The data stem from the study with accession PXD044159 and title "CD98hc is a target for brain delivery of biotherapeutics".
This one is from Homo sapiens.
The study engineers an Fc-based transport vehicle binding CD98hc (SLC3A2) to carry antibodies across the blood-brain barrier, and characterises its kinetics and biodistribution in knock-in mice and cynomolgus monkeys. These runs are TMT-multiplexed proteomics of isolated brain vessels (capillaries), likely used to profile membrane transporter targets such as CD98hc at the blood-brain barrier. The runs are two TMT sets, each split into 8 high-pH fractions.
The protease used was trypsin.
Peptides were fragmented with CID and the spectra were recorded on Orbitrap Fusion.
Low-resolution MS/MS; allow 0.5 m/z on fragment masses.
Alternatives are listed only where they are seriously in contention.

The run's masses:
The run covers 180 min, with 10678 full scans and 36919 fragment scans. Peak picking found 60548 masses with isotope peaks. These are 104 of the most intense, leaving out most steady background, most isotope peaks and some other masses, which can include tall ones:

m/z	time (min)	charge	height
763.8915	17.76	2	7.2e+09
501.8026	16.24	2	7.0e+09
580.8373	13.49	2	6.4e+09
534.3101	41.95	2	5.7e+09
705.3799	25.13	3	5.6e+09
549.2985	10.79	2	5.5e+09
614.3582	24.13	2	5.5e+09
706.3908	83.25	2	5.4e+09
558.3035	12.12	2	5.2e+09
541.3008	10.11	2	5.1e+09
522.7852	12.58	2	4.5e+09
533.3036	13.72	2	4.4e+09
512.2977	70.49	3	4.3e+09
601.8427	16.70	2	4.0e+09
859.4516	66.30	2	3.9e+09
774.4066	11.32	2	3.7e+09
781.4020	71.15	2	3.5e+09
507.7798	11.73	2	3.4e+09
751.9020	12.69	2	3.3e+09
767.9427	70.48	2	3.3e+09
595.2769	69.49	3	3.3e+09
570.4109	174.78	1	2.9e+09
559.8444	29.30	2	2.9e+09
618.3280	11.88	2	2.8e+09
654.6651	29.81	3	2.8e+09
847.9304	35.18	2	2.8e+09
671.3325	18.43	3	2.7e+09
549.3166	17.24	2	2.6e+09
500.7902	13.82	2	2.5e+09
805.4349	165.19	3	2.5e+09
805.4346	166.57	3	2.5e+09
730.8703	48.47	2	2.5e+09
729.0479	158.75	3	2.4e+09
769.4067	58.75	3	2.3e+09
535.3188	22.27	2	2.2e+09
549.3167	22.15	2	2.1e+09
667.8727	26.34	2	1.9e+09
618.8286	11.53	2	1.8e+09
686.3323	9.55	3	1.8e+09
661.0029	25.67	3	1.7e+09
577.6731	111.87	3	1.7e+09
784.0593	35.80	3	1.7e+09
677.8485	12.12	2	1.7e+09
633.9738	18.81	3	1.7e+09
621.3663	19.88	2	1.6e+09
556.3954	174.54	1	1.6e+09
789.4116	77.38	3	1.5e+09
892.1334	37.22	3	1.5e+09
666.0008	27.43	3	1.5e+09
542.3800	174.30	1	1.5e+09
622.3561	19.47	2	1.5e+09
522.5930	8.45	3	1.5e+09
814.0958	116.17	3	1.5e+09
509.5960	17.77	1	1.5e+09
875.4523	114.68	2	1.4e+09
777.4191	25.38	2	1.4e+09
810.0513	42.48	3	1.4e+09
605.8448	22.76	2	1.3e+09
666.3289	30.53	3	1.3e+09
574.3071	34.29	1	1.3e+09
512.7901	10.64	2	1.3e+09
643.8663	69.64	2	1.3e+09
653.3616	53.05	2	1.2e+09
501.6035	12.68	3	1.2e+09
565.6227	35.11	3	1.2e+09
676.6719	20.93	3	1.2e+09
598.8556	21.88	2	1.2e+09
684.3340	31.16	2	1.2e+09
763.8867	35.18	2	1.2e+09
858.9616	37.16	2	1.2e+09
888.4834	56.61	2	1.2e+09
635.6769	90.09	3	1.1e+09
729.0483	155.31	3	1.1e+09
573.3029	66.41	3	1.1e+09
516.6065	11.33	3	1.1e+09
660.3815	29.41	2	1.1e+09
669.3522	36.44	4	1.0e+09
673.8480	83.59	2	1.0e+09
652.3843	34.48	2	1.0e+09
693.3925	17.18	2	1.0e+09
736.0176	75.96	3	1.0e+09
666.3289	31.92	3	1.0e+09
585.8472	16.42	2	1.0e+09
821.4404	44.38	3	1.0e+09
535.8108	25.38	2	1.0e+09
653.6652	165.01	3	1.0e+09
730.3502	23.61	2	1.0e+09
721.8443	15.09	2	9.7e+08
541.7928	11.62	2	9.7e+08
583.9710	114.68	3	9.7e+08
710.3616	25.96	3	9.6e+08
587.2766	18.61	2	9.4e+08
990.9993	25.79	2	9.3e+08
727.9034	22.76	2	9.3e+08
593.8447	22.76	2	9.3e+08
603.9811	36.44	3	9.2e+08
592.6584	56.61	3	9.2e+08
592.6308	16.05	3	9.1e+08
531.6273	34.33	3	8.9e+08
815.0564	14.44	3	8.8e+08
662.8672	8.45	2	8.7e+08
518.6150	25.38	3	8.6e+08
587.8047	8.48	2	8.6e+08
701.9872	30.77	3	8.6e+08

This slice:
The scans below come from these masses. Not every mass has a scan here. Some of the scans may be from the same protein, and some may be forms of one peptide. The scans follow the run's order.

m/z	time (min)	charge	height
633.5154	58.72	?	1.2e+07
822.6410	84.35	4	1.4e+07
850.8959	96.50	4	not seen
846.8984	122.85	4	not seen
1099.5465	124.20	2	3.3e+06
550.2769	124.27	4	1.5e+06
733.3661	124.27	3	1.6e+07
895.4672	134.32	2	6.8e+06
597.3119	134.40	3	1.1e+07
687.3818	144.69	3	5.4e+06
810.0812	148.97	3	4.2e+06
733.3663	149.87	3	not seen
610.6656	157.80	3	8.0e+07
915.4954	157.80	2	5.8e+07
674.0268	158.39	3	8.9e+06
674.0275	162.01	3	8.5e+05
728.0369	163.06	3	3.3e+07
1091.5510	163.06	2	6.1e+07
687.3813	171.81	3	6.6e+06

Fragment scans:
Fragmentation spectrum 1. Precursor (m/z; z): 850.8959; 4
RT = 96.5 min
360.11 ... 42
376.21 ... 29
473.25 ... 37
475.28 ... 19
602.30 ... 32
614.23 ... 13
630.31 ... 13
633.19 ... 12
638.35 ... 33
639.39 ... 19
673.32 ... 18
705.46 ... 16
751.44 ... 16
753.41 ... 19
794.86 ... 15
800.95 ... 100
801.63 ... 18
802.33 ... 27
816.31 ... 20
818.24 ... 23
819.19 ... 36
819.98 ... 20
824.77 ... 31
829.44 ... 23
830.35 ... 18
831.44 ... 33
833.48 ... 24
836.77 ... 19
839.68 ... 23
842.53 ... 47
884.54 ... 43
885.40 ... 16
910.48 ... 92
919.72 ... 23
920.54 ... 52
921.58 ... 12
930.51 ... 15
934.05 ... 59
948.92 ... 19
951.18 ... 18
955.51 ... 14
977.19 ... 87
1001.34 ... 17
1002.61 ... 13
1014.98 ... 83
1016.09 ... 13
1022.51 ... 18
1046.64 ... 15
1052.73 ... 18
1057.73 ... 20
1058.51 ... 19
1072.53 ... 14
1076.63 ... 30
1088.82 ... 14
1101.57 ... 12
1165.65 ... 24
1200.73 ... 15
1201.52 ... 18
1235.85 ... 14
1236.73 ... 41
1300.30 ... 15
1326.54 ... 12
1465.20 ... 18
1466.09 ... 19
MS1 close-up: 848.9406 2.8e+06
Annotated peaks: 360.11 [y3], 473.25 [y4], 602.30 [y5], 673.32 [y6], 802.33 [y7], 930.51 [y8], 1001.34 [y9], 1072.53 [y10], 630.31 [b7^2+], 819.19 [b10^2+], 884.54 [b11^2+], 1057.73 [b15^2+], 1300.30 [b20^2+], 753.41 [y14^2+ or b9^2+], 948.92 [y18^2+ or b13^2+], 1200.73 [b18^2+ or y11]
Possible peptides:
#1 [TMT6plex]-K[TMT6plex]QDDADQDMMMAGM[Oxidation]ASQAAQEAEINAR (confidence 85%)
#2 [TMT6plex]-K[TMT6plex]QDDADQDMMM[Oxidation]AGMASQAAQEAEINAR (confidence 10%)
Positional isomers that this scan does not fully resolve.

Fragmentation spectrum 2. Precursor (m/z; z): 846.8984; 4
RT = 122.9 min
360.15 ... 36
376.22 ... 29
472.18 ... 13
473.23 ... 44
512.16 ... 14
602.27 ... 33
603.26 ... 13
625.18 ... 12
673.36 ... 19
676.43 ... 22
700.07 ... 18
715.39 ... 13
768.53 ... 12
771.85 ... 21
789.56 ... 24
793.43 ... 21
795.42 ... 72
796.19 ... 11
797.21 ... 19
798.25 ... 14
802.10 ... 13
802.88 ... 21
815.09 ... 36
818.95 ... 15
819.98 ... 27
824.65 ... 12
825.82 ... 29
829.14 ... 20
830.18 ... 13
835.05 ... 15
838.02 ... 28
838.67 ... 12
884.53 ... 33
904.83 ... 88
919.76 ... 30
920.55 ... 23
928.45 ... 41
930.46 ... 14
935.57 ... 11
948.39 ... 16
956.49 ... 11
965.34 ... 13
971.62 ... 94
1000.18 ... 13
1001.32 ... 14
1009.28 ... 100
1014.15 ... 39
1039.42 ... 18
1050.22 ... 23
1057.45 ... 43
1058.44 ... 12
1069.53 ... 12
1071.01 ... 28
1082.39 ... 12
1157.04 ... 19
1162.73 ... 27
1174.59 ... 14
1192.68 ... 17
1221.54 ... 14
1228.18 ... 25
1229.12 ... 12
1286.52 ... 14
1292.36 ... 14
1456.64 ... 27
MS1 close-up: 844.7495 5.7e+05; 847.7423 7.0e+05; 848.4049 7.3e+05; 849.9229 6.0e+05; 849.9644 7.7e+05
Against scan 1, this peptide measures about 15.99 Da lighter. Recurring here: scan 1's b10^2+, b11^2+, y3, y4, y5, y6, y8 and y9. Moved by the same mass, divided by the ion's charge: scan 1's b20^2+ to 1292.36.
Annotated peaks: 360.15 [y3], 473.23 [y4], 602.27 [y5], 673.36 [y6], 930.46 [y8], 1001.32 [y9], 715.39 [b2], 818.95 [b10^2+], 884.53 [b11^2+], 919.76 [b12^2+], 948.39 [b13^2+], 1014.15 [b14^2+], 1157.04 [b17^2+], 1192.68 [b18^2+], 1228.18 [b19^2+], 1292.36 [b20^2+], 1456.64 [b23^2+], 928.45 [b4-17], 603.26 [y5 iso1]
Possible peptides:
#1 [TMT6plex]-K[TMT6plex]QDDADQDMMMAGMASQAAQEAEINAR (confidence 99%)

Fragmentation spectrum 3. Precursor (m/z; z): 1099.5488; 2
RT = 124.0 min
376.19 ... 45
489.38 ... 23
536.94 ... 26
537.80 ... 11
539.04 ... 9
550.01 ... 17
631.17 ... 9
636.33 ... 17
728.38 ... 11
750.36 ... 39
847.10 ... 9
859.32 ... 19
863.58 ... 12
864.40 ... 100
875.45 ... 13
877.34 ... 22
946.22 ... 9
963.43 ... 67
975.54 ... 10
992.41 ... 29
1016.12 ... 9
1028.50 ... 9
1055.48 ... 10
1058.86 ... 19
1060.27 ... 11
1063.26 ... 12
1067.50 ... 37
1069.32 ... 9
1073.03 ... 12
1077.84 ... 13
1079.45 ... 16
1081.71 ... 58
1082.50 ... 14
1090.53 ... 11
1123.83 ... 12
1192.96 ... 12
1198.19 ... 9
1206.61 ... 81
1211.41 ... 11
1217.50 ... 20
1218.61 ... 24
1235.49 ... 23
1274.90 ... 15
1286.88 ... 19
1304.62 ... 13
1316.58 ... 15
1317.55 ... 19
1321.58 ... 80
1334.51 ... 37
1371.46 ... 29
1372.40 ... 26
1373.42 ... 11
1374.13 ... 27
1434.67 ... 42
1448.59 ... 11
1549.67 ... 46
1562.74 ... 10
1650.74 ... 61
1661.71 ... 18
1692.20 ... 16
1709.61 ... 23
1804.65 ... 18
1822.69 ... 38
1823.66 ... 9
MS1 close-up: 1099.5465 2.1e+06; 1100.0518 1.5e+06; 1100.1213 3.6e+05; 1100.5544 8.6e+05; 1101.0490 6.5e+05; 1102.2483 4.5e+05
Annotated peaks: 376.19 [y1], 489.38 [y2], 636.33 [y3], 750.36 [y4], 864.40 [y5], 963.43 [y6], 1206.61 [y8], 1321.58 [y9], 1434.67 [y10], 1549.67 [y11], 1650.74 [y12], 875.45 [y13^2+], 975.54 [y15^2+], 877.34 [b8], 992.41 [b9], 1235.49 [b11], 1334.51 [b12], 1448.59 [b13], 1562.74 [b14], 1709.61 [b15], 1822.69 [b16], 631.17 [b6-18], 859.32 [b8-18], 1217.50 [b11-18], 1316.58 [b12-18], 1317.55 [b12-17], 1804.65 [b16-18], 1090.53 [precursor-18^2+], 1823.66 [b16 iso1]
Possible peptides:
#1 TFAEVTDLDNEVNNM[Oxidation]LK[TMT6plex] (confidence 99%)

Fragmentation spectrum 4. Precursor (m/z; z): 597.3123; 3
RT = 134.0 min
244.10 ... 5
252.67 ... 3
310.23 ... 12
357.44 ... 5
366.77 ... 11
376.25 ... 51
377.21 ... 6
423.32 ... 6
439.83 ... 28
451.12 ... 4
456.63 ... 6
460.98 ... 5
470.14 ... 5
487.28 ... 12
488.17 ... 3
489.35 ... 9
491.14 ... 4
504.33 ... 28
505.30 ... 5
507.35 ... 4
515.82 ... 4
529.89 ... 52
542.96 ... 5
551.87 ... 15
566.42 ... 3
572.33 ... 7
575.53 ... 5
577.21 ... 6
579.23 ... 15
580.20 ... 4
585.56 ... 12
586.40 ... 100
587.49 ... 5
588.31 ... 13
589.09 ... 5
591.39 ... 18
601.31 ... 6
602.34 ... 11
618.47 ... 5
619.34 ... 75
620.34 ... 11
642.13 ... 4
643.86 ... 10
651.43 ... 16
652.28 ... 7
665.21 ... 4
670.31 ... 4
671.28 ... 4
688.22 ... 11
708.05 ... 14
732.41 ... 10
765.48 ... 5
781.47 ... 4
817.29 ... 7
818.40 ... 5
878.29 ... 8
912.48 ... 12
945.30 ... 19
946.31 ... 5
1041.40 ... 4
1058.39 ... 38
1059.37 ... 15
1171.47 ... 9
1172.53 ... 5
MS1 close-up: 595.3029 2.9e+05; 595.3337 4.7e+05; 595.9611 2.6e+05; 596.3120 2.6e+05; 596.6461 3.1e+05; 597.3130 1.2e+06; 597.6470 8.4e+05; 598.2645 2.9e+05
Annotated peaks: 376.25 [y1], 504.33 [y2], 252.67 [y2^2+], 619.34 [y3], 310.23 [y3^2+], 732.41 [y4], 366.77 [y4^2+], 423.32 [y5^2+], 551.87 [y7^2+], 765.48 [y11^2+], 688.22 [b6], 817.29 [b7], 945.30 [b8], 1058.39 [b9], 529.89 [b9^2+], 1171.47 [b10], 586.40 [b10^2+], 643.86 [b11^2+], 708.05 [b12^2+], 601.31 [y3-18], 602.34 [y3-17], 670.31 [b6-18], 671.28 [b6-17], 1041.40 [b9-17], 577.21 [b10-18^2+], 487.28 [y6^2+ or y2-17], 591.39 [precursor-18^3+], 377.21 [y1 iso1], 505.30 [y2 iso1], 620.34 [y3 iso1], 818.40 [b7 iso1], 946.31 [b8 iso1], 1059.37 [b9 iso1], 1172.53 [b10 iso1]
Possible peptides:
#1 MEAENLEQLIDQK[TMT6plex] (confidence 99%)

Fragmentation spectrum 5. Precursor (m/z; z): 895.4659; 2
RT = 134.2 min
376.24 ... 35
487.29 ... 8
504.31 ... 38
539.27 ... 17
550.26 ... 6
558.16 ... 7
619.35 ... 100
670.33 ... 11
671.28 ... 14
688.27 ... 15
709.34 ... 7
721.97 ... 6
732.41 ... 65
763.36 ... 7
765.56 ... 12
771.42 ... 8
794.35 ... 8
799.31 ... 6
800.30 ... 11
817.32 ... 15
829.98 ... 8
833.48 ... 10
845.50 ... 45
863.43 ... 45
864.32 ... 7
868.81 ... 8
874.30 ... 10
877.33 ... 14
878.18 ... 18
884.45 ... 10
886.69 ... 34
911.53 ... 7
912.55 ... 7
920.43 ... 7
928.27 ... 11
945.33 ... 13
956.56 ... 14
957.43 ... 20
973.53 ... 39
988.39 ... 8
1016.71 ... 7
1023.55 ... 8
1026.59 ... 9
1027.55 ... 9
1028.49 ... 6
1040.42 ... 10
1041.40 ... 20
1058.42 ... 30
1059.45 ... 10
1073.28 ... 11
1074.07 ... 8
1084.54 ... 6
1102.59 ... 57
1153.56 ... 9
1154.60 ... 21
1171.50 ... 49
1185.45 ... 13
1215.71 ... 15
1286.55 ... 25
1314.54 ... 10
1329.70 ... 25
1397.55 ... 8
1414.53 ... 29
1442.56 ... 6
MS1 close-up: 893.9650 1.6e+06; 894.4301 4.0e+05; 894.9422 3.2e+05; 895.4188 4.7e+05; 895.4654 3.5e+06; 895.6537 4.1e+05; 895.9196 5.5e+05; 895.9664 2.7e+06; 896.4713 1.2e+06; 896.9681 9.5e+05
Same neutral mass as scan 4, in a different charge state and at about the same time. Recurring here: scan 4's b8, b9, b10, y1, y2, y3, y4 and y11^2+.
Annotated peaks: 376.24 [y1], 504.31 [y2], 619.35 [y3], 732.41 [y4], 845.50 [y5], 973.53 [y6], 1102.59 [y7], 1215.71 [y8], 1329.70 [y9], 765.56 [y11^2+], 829.98 [y12^2+], 688.27 [b6], 817.32 [b7], 945.33 [b8], 1058.42 [b9], 1171.50 [b10], 1286.55 [b11], 1414.53 [b12], 956.56 [y6-17], 1084.54 [y7-18], 558.16 [b5-17], 670.33 [b6-18], 671.28 [b6-17], 799.31 [b7-18], 800.30 [b7-17], 928.27 [b8-17], 1040.42 [b9-18], 1041.40 [b9-17], 1153.56 [b10-18], 1154.60 [b10-17], 1397.55 [b12-17], 487.29 [y2-17 or y6^2+], 886.69 [precursor-18^2+], 1059.45 [b9 iso1]
Possible peptides:
#1 MEAENLEQLIDQK[TMT6plex] (confidence 99%)

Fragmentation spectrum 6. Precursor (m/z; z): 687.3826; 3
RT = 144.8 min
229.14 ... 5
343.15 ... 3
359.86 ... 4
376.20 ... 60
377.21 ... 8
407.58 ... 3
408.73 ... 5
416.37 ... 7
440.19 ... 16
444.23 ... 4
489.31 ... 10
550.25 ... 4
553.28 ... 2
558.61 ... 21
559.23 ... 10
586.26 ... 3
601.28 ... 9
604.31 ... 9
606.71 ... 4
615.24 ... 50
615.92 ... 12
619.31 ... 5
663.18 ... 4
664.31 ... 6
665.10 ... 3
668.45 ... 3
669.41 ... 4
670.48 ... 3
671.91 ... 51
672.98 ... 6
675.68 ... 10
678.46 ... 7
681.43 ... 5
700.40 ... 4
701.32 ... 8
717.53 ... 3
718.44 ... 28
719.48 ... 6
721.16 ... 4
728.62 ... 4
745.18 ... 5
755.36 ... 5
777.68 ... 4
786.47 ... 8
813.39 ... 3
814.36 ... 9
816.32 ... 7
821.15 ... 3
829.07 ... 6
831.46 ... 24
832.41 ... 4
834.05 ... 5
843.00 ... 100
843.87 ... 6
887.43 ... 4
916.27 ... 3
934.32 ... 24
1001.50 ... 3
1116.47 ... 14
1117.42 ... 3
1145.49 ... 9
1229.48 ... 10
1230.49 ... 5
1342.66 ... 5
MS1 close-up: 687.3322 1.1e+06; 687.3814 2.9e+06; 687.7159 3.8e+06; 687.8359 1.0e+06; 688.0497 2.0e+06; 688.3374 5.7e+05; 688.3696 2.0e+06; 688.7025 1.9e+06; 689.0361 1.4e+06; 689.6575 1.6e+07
Annotated peaks: 376.20 [y1], 489.31 [y2], 604.31 [y3], 718.44 [y4], 831.46 [y5], 416.37 [y5^2+], 559.23 [b3], 816.32 [b5], 887.43 [b6], 1001.50 [b7], 1116.47 [b8], 558.61 [b8^2+], 1229.48 [b9], 615.24 [b9^2+], 1342.66 [b10], 671.91 [b10^2+], 786.47 [b12^2+], 843.00 [b13^2+], 586.26 [y3-18], 700.40 [y4-18], 701.32 [y4-17], 813.39 [y5-18], 814.36 [y5-17], 377.21 [y1 iso1], 719.48 [y4 iso1], 832.41 [y5 iso1], 1117.42 [b8 iso1], 1230.49 [b9 iso1]
Possible peptides:
#1 [TMT6plex]-DTLQEANDILNN[Deamidated]LK[TMT6plex] (confidence 95%)

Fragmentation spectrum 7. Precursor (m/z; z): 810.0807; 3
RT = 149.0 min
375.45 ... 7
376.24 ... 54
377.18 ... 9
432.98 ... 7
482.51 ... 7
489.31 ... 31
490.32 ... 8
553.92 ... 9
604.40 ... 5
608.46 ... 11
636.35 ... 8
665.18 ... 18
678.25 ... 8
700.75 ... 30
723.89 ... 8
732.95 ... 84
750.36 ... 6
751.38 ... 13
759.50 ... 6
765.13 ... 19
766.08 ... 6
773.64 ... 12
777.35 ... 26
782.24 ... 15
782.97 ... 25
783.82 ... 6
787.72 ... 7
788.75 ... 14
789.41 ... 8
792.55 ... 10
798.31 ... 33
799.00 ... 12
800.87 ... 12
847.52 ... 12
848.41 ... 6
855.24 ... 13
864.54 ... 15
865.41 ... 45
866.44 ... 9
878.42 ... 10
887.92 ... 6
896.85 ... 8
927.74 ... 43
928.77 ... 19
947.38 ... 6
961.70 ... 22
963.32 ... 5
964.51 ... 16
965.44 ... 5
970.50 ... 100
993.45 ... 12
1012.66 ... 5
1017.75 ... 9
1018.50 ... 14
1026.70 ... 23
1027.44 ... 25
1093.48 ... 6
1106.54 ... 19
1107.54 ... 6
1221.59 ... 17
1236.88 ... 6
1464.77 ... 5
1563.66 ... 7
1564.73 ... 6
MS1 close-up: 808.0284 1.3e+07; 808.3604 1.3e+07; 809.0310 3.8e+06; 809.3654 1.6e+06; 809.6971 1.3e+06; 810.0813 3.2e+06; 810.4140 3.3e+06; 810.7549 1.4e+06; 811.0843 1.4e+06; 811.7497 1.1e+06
Relative to scan 3, the neutral mass is about 230.14 Da heavier. Recurring here: that scan's y1, y2 and y3.
Annotated peaks: 376.24 [y1], 489.31 [y2], 636.35 [y3], 751.38 [y4], 865.41 [y5], 964.51 [y6], 1093.48 [y7], 604.40 [y8^2+], 678.25 [b4], 777.35 [b5], 878.42 [b6], 993.45 [b7], 1106.54 [b8], 553.92 [b8^2+], 1221.59 [b9], 1464.77 [b11], 732.95 [b11^2+], 1563.66 [b12], 782.24 [b12^2+], 896.85 [b14^2+], 970.50 [b15^2+], 1027.44 [b16^2+], 947.38 [y6-17], 759.50 [b5-18], 723.89 [b11-18^2+], 773.64 [b12-18^2+], 887.92 [b14-18^2+], 961.70 [b15-18^2+], 377.18 [y1 iso1], 490.32 [y2 iso1], 866.44 [y5 iso1], 1107.54 [b8 iso1], 1564.73 [b12 iso1]
Possible peptides:
#1 [TMT6plex]-TFAEVTDLDNEVNN[Deamidated]M[Oxidation]LK[TMT6plex] (confidence 50%)
#2 [TMT6plex]-TFAEVTDLDNEVN[Deamidated]NM[Oxidation]LK[TMT6plex] (confidence 45%)
Positional isomers that this scan does not fully resolve.

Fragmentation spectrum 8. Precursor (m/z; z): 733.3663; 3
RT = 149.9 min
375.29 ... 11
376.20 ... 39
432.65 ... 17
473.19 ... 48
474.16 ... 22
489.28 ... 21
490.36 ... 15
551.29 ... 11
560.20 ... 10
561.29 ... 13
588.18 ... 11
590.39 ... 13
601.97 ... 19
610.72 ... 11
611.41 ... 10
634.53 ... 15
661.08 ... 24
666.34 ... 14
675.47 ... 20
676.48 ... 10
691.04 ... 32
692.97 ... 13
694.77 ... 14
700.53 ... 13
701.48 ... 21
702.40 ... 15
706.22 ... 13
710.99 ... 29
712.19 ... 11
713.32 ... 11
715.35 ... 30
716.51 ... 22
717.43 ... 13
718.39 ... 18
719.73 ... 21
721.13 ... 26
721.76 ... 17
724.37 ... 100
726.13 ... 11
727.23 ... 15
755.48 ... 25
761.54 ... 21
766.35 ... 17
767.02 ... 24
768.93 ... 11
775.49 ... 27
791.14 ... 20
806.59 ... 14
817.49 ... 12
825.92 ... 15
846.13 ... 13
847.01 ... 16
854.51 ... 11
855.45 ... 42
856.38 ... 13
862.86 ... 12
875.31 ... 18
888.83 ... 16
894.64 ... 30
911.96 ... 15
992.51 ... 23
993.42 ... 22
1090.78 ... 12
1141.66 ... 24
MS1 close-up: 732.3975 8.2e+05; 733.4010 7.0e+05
Same neutral mass as scan 3, at another charge, but 26 min later. The peaks in common include scan 3's b9, y1, y2 and y13^2+.
Annotated peaks: 376.20 [y1], 489.28 [y2], 775.49 [y11^2+], 825.92 [y12^2+], 875.31 [y13^2+], 992.51 [b9], 855.45 [b15^2+], 911.96 [b16^2+]
Possible peptides:
#1 TFAEVTDLDNEVNNM[Oxidation]LK[TMT6plex] (confidence 99%)

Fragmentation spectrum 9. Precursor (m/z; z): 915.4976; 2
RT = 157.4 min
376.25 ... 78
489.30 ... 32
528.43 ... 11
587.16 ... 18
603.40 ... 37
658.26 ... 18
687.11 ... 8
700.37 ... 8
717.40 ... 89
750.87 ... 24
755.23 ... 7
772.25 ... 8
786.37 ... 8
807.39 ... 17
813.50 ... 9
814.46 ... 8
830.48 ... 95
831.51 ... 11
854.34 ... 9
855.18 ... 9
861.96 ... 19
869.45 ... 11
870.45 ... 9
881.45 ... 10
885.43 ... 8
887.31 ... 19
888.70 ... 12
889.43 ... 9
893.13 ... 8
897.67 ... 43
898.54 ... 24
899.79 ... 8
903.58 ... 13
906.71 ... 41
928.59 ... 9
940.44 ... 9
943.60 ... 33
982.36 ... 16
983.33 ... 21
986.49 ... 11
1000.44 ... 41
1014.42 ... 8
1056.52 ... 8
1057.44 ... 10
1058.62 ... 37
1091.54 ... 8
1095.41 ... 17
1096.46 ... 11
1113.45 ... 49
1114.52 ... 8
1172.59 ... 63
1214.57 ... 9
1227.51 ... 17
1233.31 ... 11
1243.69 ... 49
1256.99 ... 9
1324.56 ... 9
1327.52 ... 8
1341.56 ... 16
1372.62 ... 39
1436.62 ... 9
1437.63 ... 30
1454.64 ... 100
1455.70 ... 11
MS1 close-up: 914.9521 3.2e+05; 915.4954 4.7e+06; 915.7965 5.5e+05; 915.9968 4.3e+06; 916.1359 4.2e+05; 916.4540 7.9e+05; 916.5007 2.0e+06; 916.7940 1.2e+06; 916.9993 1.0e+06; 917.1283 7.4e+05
Annotated peaks: 376.25 [y1], 489.30 [y2], 603.40 [y3], 717.40 [y4], 830.48 [y5], 943.60 [y6], 1058.62 [y7], 1172.59 [y8], 1243.69 [y9], 1372.62 [y10], 687.11 [y10^2+], 750.87 [y11^2+], 807.39 [y12^2+], 587.16 [b5], 658.26 [b6], 772.25 [b7], 887.31 [b8], 1000.44 [b9], 1113.45 [b10], 1227.51 [b11], 1341.56 [b12], 1454.64 [b13], 700.37 [y4-17], 813.50 [y5-17], 755.23 [b7-17], 982.36 [b9-18], 983.33 [b9-17], 1095.41 [b10-18], 1324.56 [b12-17], 1436.62 [b13-18], 1437.63 [b13-17], 906.71 [precursor-18^2+], 831.51 [y5 iso1], 1114.52 [b10 iso1], 1455.70 [b13 iso1]
Possible peptides:
#1 DTLQEANDILNNLK[TMT6plex] (confidence 99%)

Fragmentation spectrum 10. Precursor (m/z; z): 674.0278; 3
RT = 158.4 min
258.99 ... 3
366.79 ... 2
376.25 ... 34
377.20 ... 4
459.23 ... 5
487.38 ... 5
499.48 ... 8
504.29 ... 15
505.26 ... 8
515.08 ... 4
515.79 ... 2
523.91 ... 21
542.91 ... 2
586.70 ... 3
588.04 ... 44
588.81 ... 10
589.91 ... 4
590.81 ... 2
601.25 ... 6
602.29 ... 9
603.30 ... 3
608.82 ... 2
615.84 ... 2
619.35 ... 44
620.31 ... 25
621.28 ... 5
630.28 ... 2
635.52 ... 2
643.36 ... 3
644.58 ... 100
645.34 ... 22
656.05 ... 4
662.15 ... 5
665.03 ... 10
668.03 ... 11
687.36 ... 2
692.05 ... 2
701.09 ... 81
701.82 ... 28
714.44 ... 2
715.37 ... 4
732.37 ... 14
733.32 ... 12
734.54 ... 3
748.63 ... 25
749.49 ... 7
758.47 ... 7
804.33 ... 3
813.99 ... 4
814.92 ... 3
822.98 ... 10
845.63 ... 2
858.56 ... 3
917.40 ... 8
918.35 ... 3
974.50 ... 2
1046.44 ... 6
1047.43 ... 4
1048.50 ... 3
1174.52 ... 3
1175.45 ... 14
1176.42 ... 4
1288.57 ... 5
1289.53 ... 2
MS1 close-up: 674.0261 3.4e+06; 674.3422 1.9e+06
Relative to scan 5, this peptide measures about 230.14 Da heavier. Shared peaks include that scan's y1, y2, y3, y4 and y5. Shifted by that mass: scan 5's b8 to 1175.45, b9 to 1288.57.
Annotated peaks: 376.25 [y1], 504.29 [y2], 619.35 [y3], 732.37 [y4], 366.79 [y4^2+], 845.63 [y5], 974.50 [y6], 608.82 [y8^2+], 804.33 [b5], 917.40 [b6], 459.23 [b6^2+], 1046.44 [b7], 523.91 [b7^2+], 1175.45 [b8], 588.04 [b8^2+], 1288.57 [b9], 644.58 [b9^2+], 701.09 [b10^2+], 822.98 [b12^2+], 601.25 [y3-18], 602.29 [y3-17], 714.44 [y4-18], 715.37 [y4-17], 668.03 [precursor-18^3+], 377.20 [y1 iso1], 603.30 [y3-17 iso1], 918.35 [b6 iso1], 1047.43 [b7 iso1], 1176.42 [b8 iso1], 1289.53 [b9 iso1]
Possible peptides:
#1 [TMT6plex]-MEAENLEQ[Deamidated]LIDQK[TMT6plex] (confidence 98%)

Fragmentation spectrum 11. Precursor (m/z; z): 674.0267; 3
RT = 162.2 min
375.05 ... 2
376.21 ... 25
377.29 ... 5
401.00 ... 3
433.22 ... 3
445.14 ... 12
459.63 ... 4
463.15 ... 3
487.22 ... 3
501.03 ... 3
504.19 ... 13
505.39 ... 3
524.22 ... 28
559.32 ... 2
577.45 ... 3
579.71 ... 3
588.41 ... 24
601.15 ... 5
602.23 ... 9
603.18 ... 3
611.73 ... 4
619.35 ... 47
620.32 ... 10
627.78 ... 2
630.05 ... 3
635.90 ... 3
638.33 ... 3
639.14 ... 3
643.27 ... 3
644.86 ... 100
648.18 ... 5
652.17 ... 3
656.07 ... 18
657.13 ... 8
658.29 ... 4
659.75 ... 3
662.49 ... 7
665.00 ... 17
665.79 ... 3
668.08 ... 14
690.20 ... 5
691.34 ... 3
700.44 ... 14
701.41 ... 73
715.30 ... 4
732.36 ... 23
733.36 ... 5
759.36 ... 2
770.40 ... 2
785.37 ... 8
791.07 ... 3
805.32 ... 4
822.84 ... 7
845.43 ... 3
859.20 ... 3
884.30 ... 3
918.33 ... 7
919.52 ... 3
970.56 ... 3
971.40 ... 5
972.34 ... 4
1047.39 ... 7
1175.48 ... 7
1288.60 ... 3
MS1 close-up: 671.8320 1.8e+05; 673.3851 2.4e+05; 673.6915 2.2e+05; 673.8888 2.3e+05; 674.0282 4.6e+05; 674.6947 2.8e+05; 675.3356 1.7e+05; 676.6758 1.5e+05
The same precursor as scan 10, but 4 min later. A modification may sit on another residue here, which would move the fragments between the two sites. Recurring here: that scan's b9^2+, b10^2+, b12^2+, y1, y2, y3, y4 and y5.
Annotated peaks: 376.21 [y1], 504.19 [y2], 619.35 [y3], 732.36 [y4], 845.43 [y5], 690.20 [b4], 805.32 [b5], 918.33 [b6], 459.63 [b6^2+], 1047.39 [b7], 524.22 [b7^2+], 1175.48 [b8], 588.41 [b8^2+], 1288.60 [b9], 644.86 [b9^2+], 701.41 [b10^2+], 822.84 [b12^2+], 602.23 [y3-17], 715.30 [y4-17], 668.08 [precursor-18^3+], 377.29 [y1 iso1], 505.39 [y2 iso1], 603.18 [y3-17 iso1], 620.32 [y3 iso1], 691.34 [b4 iso1], 733.36 [y4 iso1], 919.52 [b6 iso1]
Possible peptides:
#1 [TMT6plex]-MEAEN[Deamidated]LEQLIDQK[TMT6plex] (confidence 95%)

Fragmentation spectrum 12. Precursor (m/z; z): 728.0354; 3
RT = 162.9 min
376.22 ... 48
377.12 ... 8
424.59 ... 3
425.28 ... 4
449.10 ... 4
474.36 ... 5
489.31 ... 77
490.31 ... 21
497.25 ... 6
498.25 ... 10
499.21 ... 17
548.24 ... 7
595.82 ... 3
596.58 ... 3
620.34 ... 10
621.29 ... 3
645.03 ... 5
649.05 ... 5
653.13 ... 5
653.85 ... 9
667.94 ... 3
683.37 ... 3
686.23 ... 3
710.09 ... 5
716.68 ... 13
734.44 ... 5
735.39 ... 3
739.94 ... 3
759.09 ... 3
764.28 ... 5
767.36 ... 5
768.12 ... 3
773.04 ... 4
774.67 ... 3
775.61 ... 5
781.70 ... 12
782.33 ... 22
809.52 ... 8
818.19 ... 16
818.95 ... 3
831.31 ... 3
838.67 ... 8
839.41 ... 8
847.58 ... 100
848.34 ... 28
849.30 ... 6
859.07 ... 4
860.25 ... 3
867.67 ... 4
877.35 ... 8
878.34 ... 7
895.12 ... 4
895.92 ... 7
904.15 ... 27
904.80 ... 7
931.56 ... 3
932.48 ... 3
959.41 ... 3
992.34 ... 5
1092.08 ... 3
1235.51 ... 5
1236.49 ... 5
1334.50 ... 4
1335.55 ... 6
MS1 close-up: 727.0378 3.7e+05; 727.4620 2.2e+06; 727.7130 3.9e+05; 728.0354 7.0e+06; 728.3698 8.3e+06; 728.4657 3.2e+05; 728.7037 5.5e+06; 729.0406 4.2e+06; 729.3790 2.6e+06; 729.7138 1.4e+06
Against scan 8, this peptide measures about 15.99 Da lighter. Recurring here: that scan's b9, y1 and y2. Shifted by that mass, divided by the ion's charge: scan 8's b15^2+ to 847.58, b16^2+ to 904.15, y11^2+ to 767.36, y12^2+ to 818.19.
Annotated peaks: 376.22 [y1], 489.31 [y2], 620.34 [y3], 734.44 [y4], 595.82 [y8^2+], 767.36 [y11^2+], 818.19 [y12^2+], 449.10 [b4], 548.24 [b5], 764.28 [b7], 877.35 [b8], 992.34 [b9], 1235.51 [b11], 1334.50 [b12], 667.94 [b12^2+], 782.33 [b14^2+], 847.58 [b15^2+], 904.15 [b16^2+], 377.12 [y1 iso1], 490.31 [y2 iso1], 735.39 [y4 iso1]
Possible peptides:
#1 TFAEVTDLDNEVNNMLK[TMT6plex] (confidence 99%)

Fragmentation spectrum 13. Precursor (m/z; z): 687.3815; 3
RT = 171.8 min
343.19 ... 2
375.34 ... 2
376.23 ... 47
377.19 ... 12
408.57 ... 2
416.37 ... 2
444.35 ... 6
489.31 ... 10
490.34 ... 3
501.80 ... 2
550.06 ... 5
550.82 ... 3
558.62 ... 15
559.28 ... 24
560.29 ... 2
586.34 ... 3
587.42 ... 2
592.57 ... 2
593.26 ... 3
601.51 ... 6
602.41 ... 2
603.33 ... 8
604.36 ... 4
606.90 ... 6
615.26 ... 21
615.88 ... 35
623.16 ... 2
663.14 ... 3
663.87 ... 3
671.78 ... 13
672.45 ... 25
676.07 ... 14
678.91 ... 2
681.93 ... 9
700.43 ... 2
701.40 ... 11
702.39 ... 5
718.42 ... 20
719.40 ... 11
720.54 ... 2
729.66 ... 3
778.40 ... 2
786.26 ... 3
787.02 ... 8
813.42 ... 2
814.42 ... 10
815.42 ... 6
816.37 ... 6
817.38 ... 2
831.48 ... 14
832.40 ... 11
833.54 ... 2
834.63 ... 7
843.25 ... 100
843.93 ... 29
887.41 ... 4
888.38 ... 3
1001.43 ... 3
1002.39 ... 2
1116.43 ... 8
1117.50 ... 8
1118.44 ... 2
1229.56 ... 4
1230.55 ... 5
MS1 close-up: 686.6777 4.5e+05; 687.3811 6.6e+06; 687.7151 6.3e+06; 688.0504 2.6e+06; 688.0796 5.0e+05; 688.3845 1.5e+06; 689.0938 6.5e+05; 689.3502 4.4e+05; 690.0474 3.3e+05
Same precursor as scan 6, but 27 min later. A modification may sit on another residue here, which would move the fragments between the two sites. Recurring here: that scan's b10^2+, b12^2+, b13^2+, y1, y2, y4, y5 and y5^2+.
Annotated peaks: 376.23 [y1], 489.31 [y2], 603.33 [y3], 718.42 [y4], 831.48 [y5], 416.37 [y5^2+], 559.28 [b3], 816.37 [b5], 887.41 [b6], 1001.43 [b7], 1116.43 [b8], 558.62 [b8^2+], 1229.56 [b9], 615.26 [b9^2+], 671.78 [b10^2+], 786.26 [b12^2+], 843.25 [b13^2+], 586.34 [y3-17], 701.40 [y4-17], 814.42 [y5-17], 377.19 [y1 iso1], 490.34 [y2 iso1], 560.29 [b3 iso1], 702.39 [y4-17 iso1], 719.40 [y4 iso1], 815.42 [y5-17 iso1], 817.38 [b5 iso1]
Possible peptides:
#1 [TMT6plex]-DTLQEANDILN[Deamidated]NLK[TMT6plex] (confidence 70%)
#2 [TMT6plex]-DTLQEANDILNN[Deamidated]LK[TMT6plex] (confidence 25%)
Positional isomers that this scan does not fully resolve.

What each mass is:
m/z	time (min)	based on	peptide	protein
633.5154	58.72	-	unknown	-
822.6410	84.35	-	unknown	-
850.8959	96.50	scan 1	[TMT6plex]-K[TMT6plex]QDDADQDMMMAGM[Oxidation]ASQAAQEAEINAR (site uncertain)	LAMC1
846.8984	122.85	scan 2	[TMT6plex]-K[TMT6plex]QDDADQDMMMAGMASQAAQEAEINAR	LAMC1
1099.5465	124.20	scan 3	TFAEVTDLDNEVNNM[Oxidation]LK[TMT6plex]	LAMC1
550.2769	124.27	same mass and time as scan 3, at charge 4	TFAEVTDLDNEVNNM[Oxidation]LK[TMT6plex]	LAMC1
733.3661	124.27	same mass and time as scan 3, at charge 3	TFAEVTDLDNEVNNM[Oxidation]LK[TMT6plex]	LAMC1
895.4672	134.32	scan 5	MEAENLEQLIDQK[TMT6plex]	LAMC1
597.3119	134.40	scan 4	MEAENLEQLIDQK[TMT6plex]	LAMC1
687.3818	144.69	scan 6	[TMT6plex]-DTLQEANDILNN[Deamidated]LK[TMT6plex]	LAMC1
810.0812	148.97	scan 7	[TMT6plex]-TFAEVTDLDNEVNN[Deamidated]M[Oxidation]LK[TMT6plex] (site uncertain)	LAMC1
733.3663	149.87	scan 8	TFAEVTDLDNEVNNM[Oxidation]LK[TMT6plex]	LAMC1
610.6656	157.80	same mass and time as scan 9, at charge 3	DTLQEANDILNNLK[TMT6plex]	LAMC1
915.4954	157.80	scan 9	DTLQEANDILNNLK[TMT6plex]	LAMC1
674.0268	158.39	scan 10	[TMT6plex]-MEAENLEQ[Deamidated]LIDQK[TMT6plex]	LAMC1
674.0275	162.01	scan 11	[TMT6plex]-MEAEN[Deamidated]LEQLIDQK[TMT6plex]	LAMC1
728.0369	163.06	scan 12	TFAEVTDLDNEVNNMLK[TMT6plex]	LAMC1
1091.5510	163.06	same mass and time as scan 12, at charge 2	TFAEVTDLDNEVNNMLK[TMT6plex]	LAMC1
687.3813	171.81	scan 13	[TMT6plex]-DTLQEANDILN[Deamidated]NLK[TMT6plex] (site uncertain)	LAMC1

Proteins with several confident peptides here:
- Scans 1, 2, 3, 4, 5, 6, 7, 8, 9, 10, 11, 12 and 13: 4 peptides of Laminin subunit gamma-1 (LAMC1, P11047). These scans cover residues 1291-1303, 1358-1371, 1450-1466 and 1478-1504 of its 1609 residues.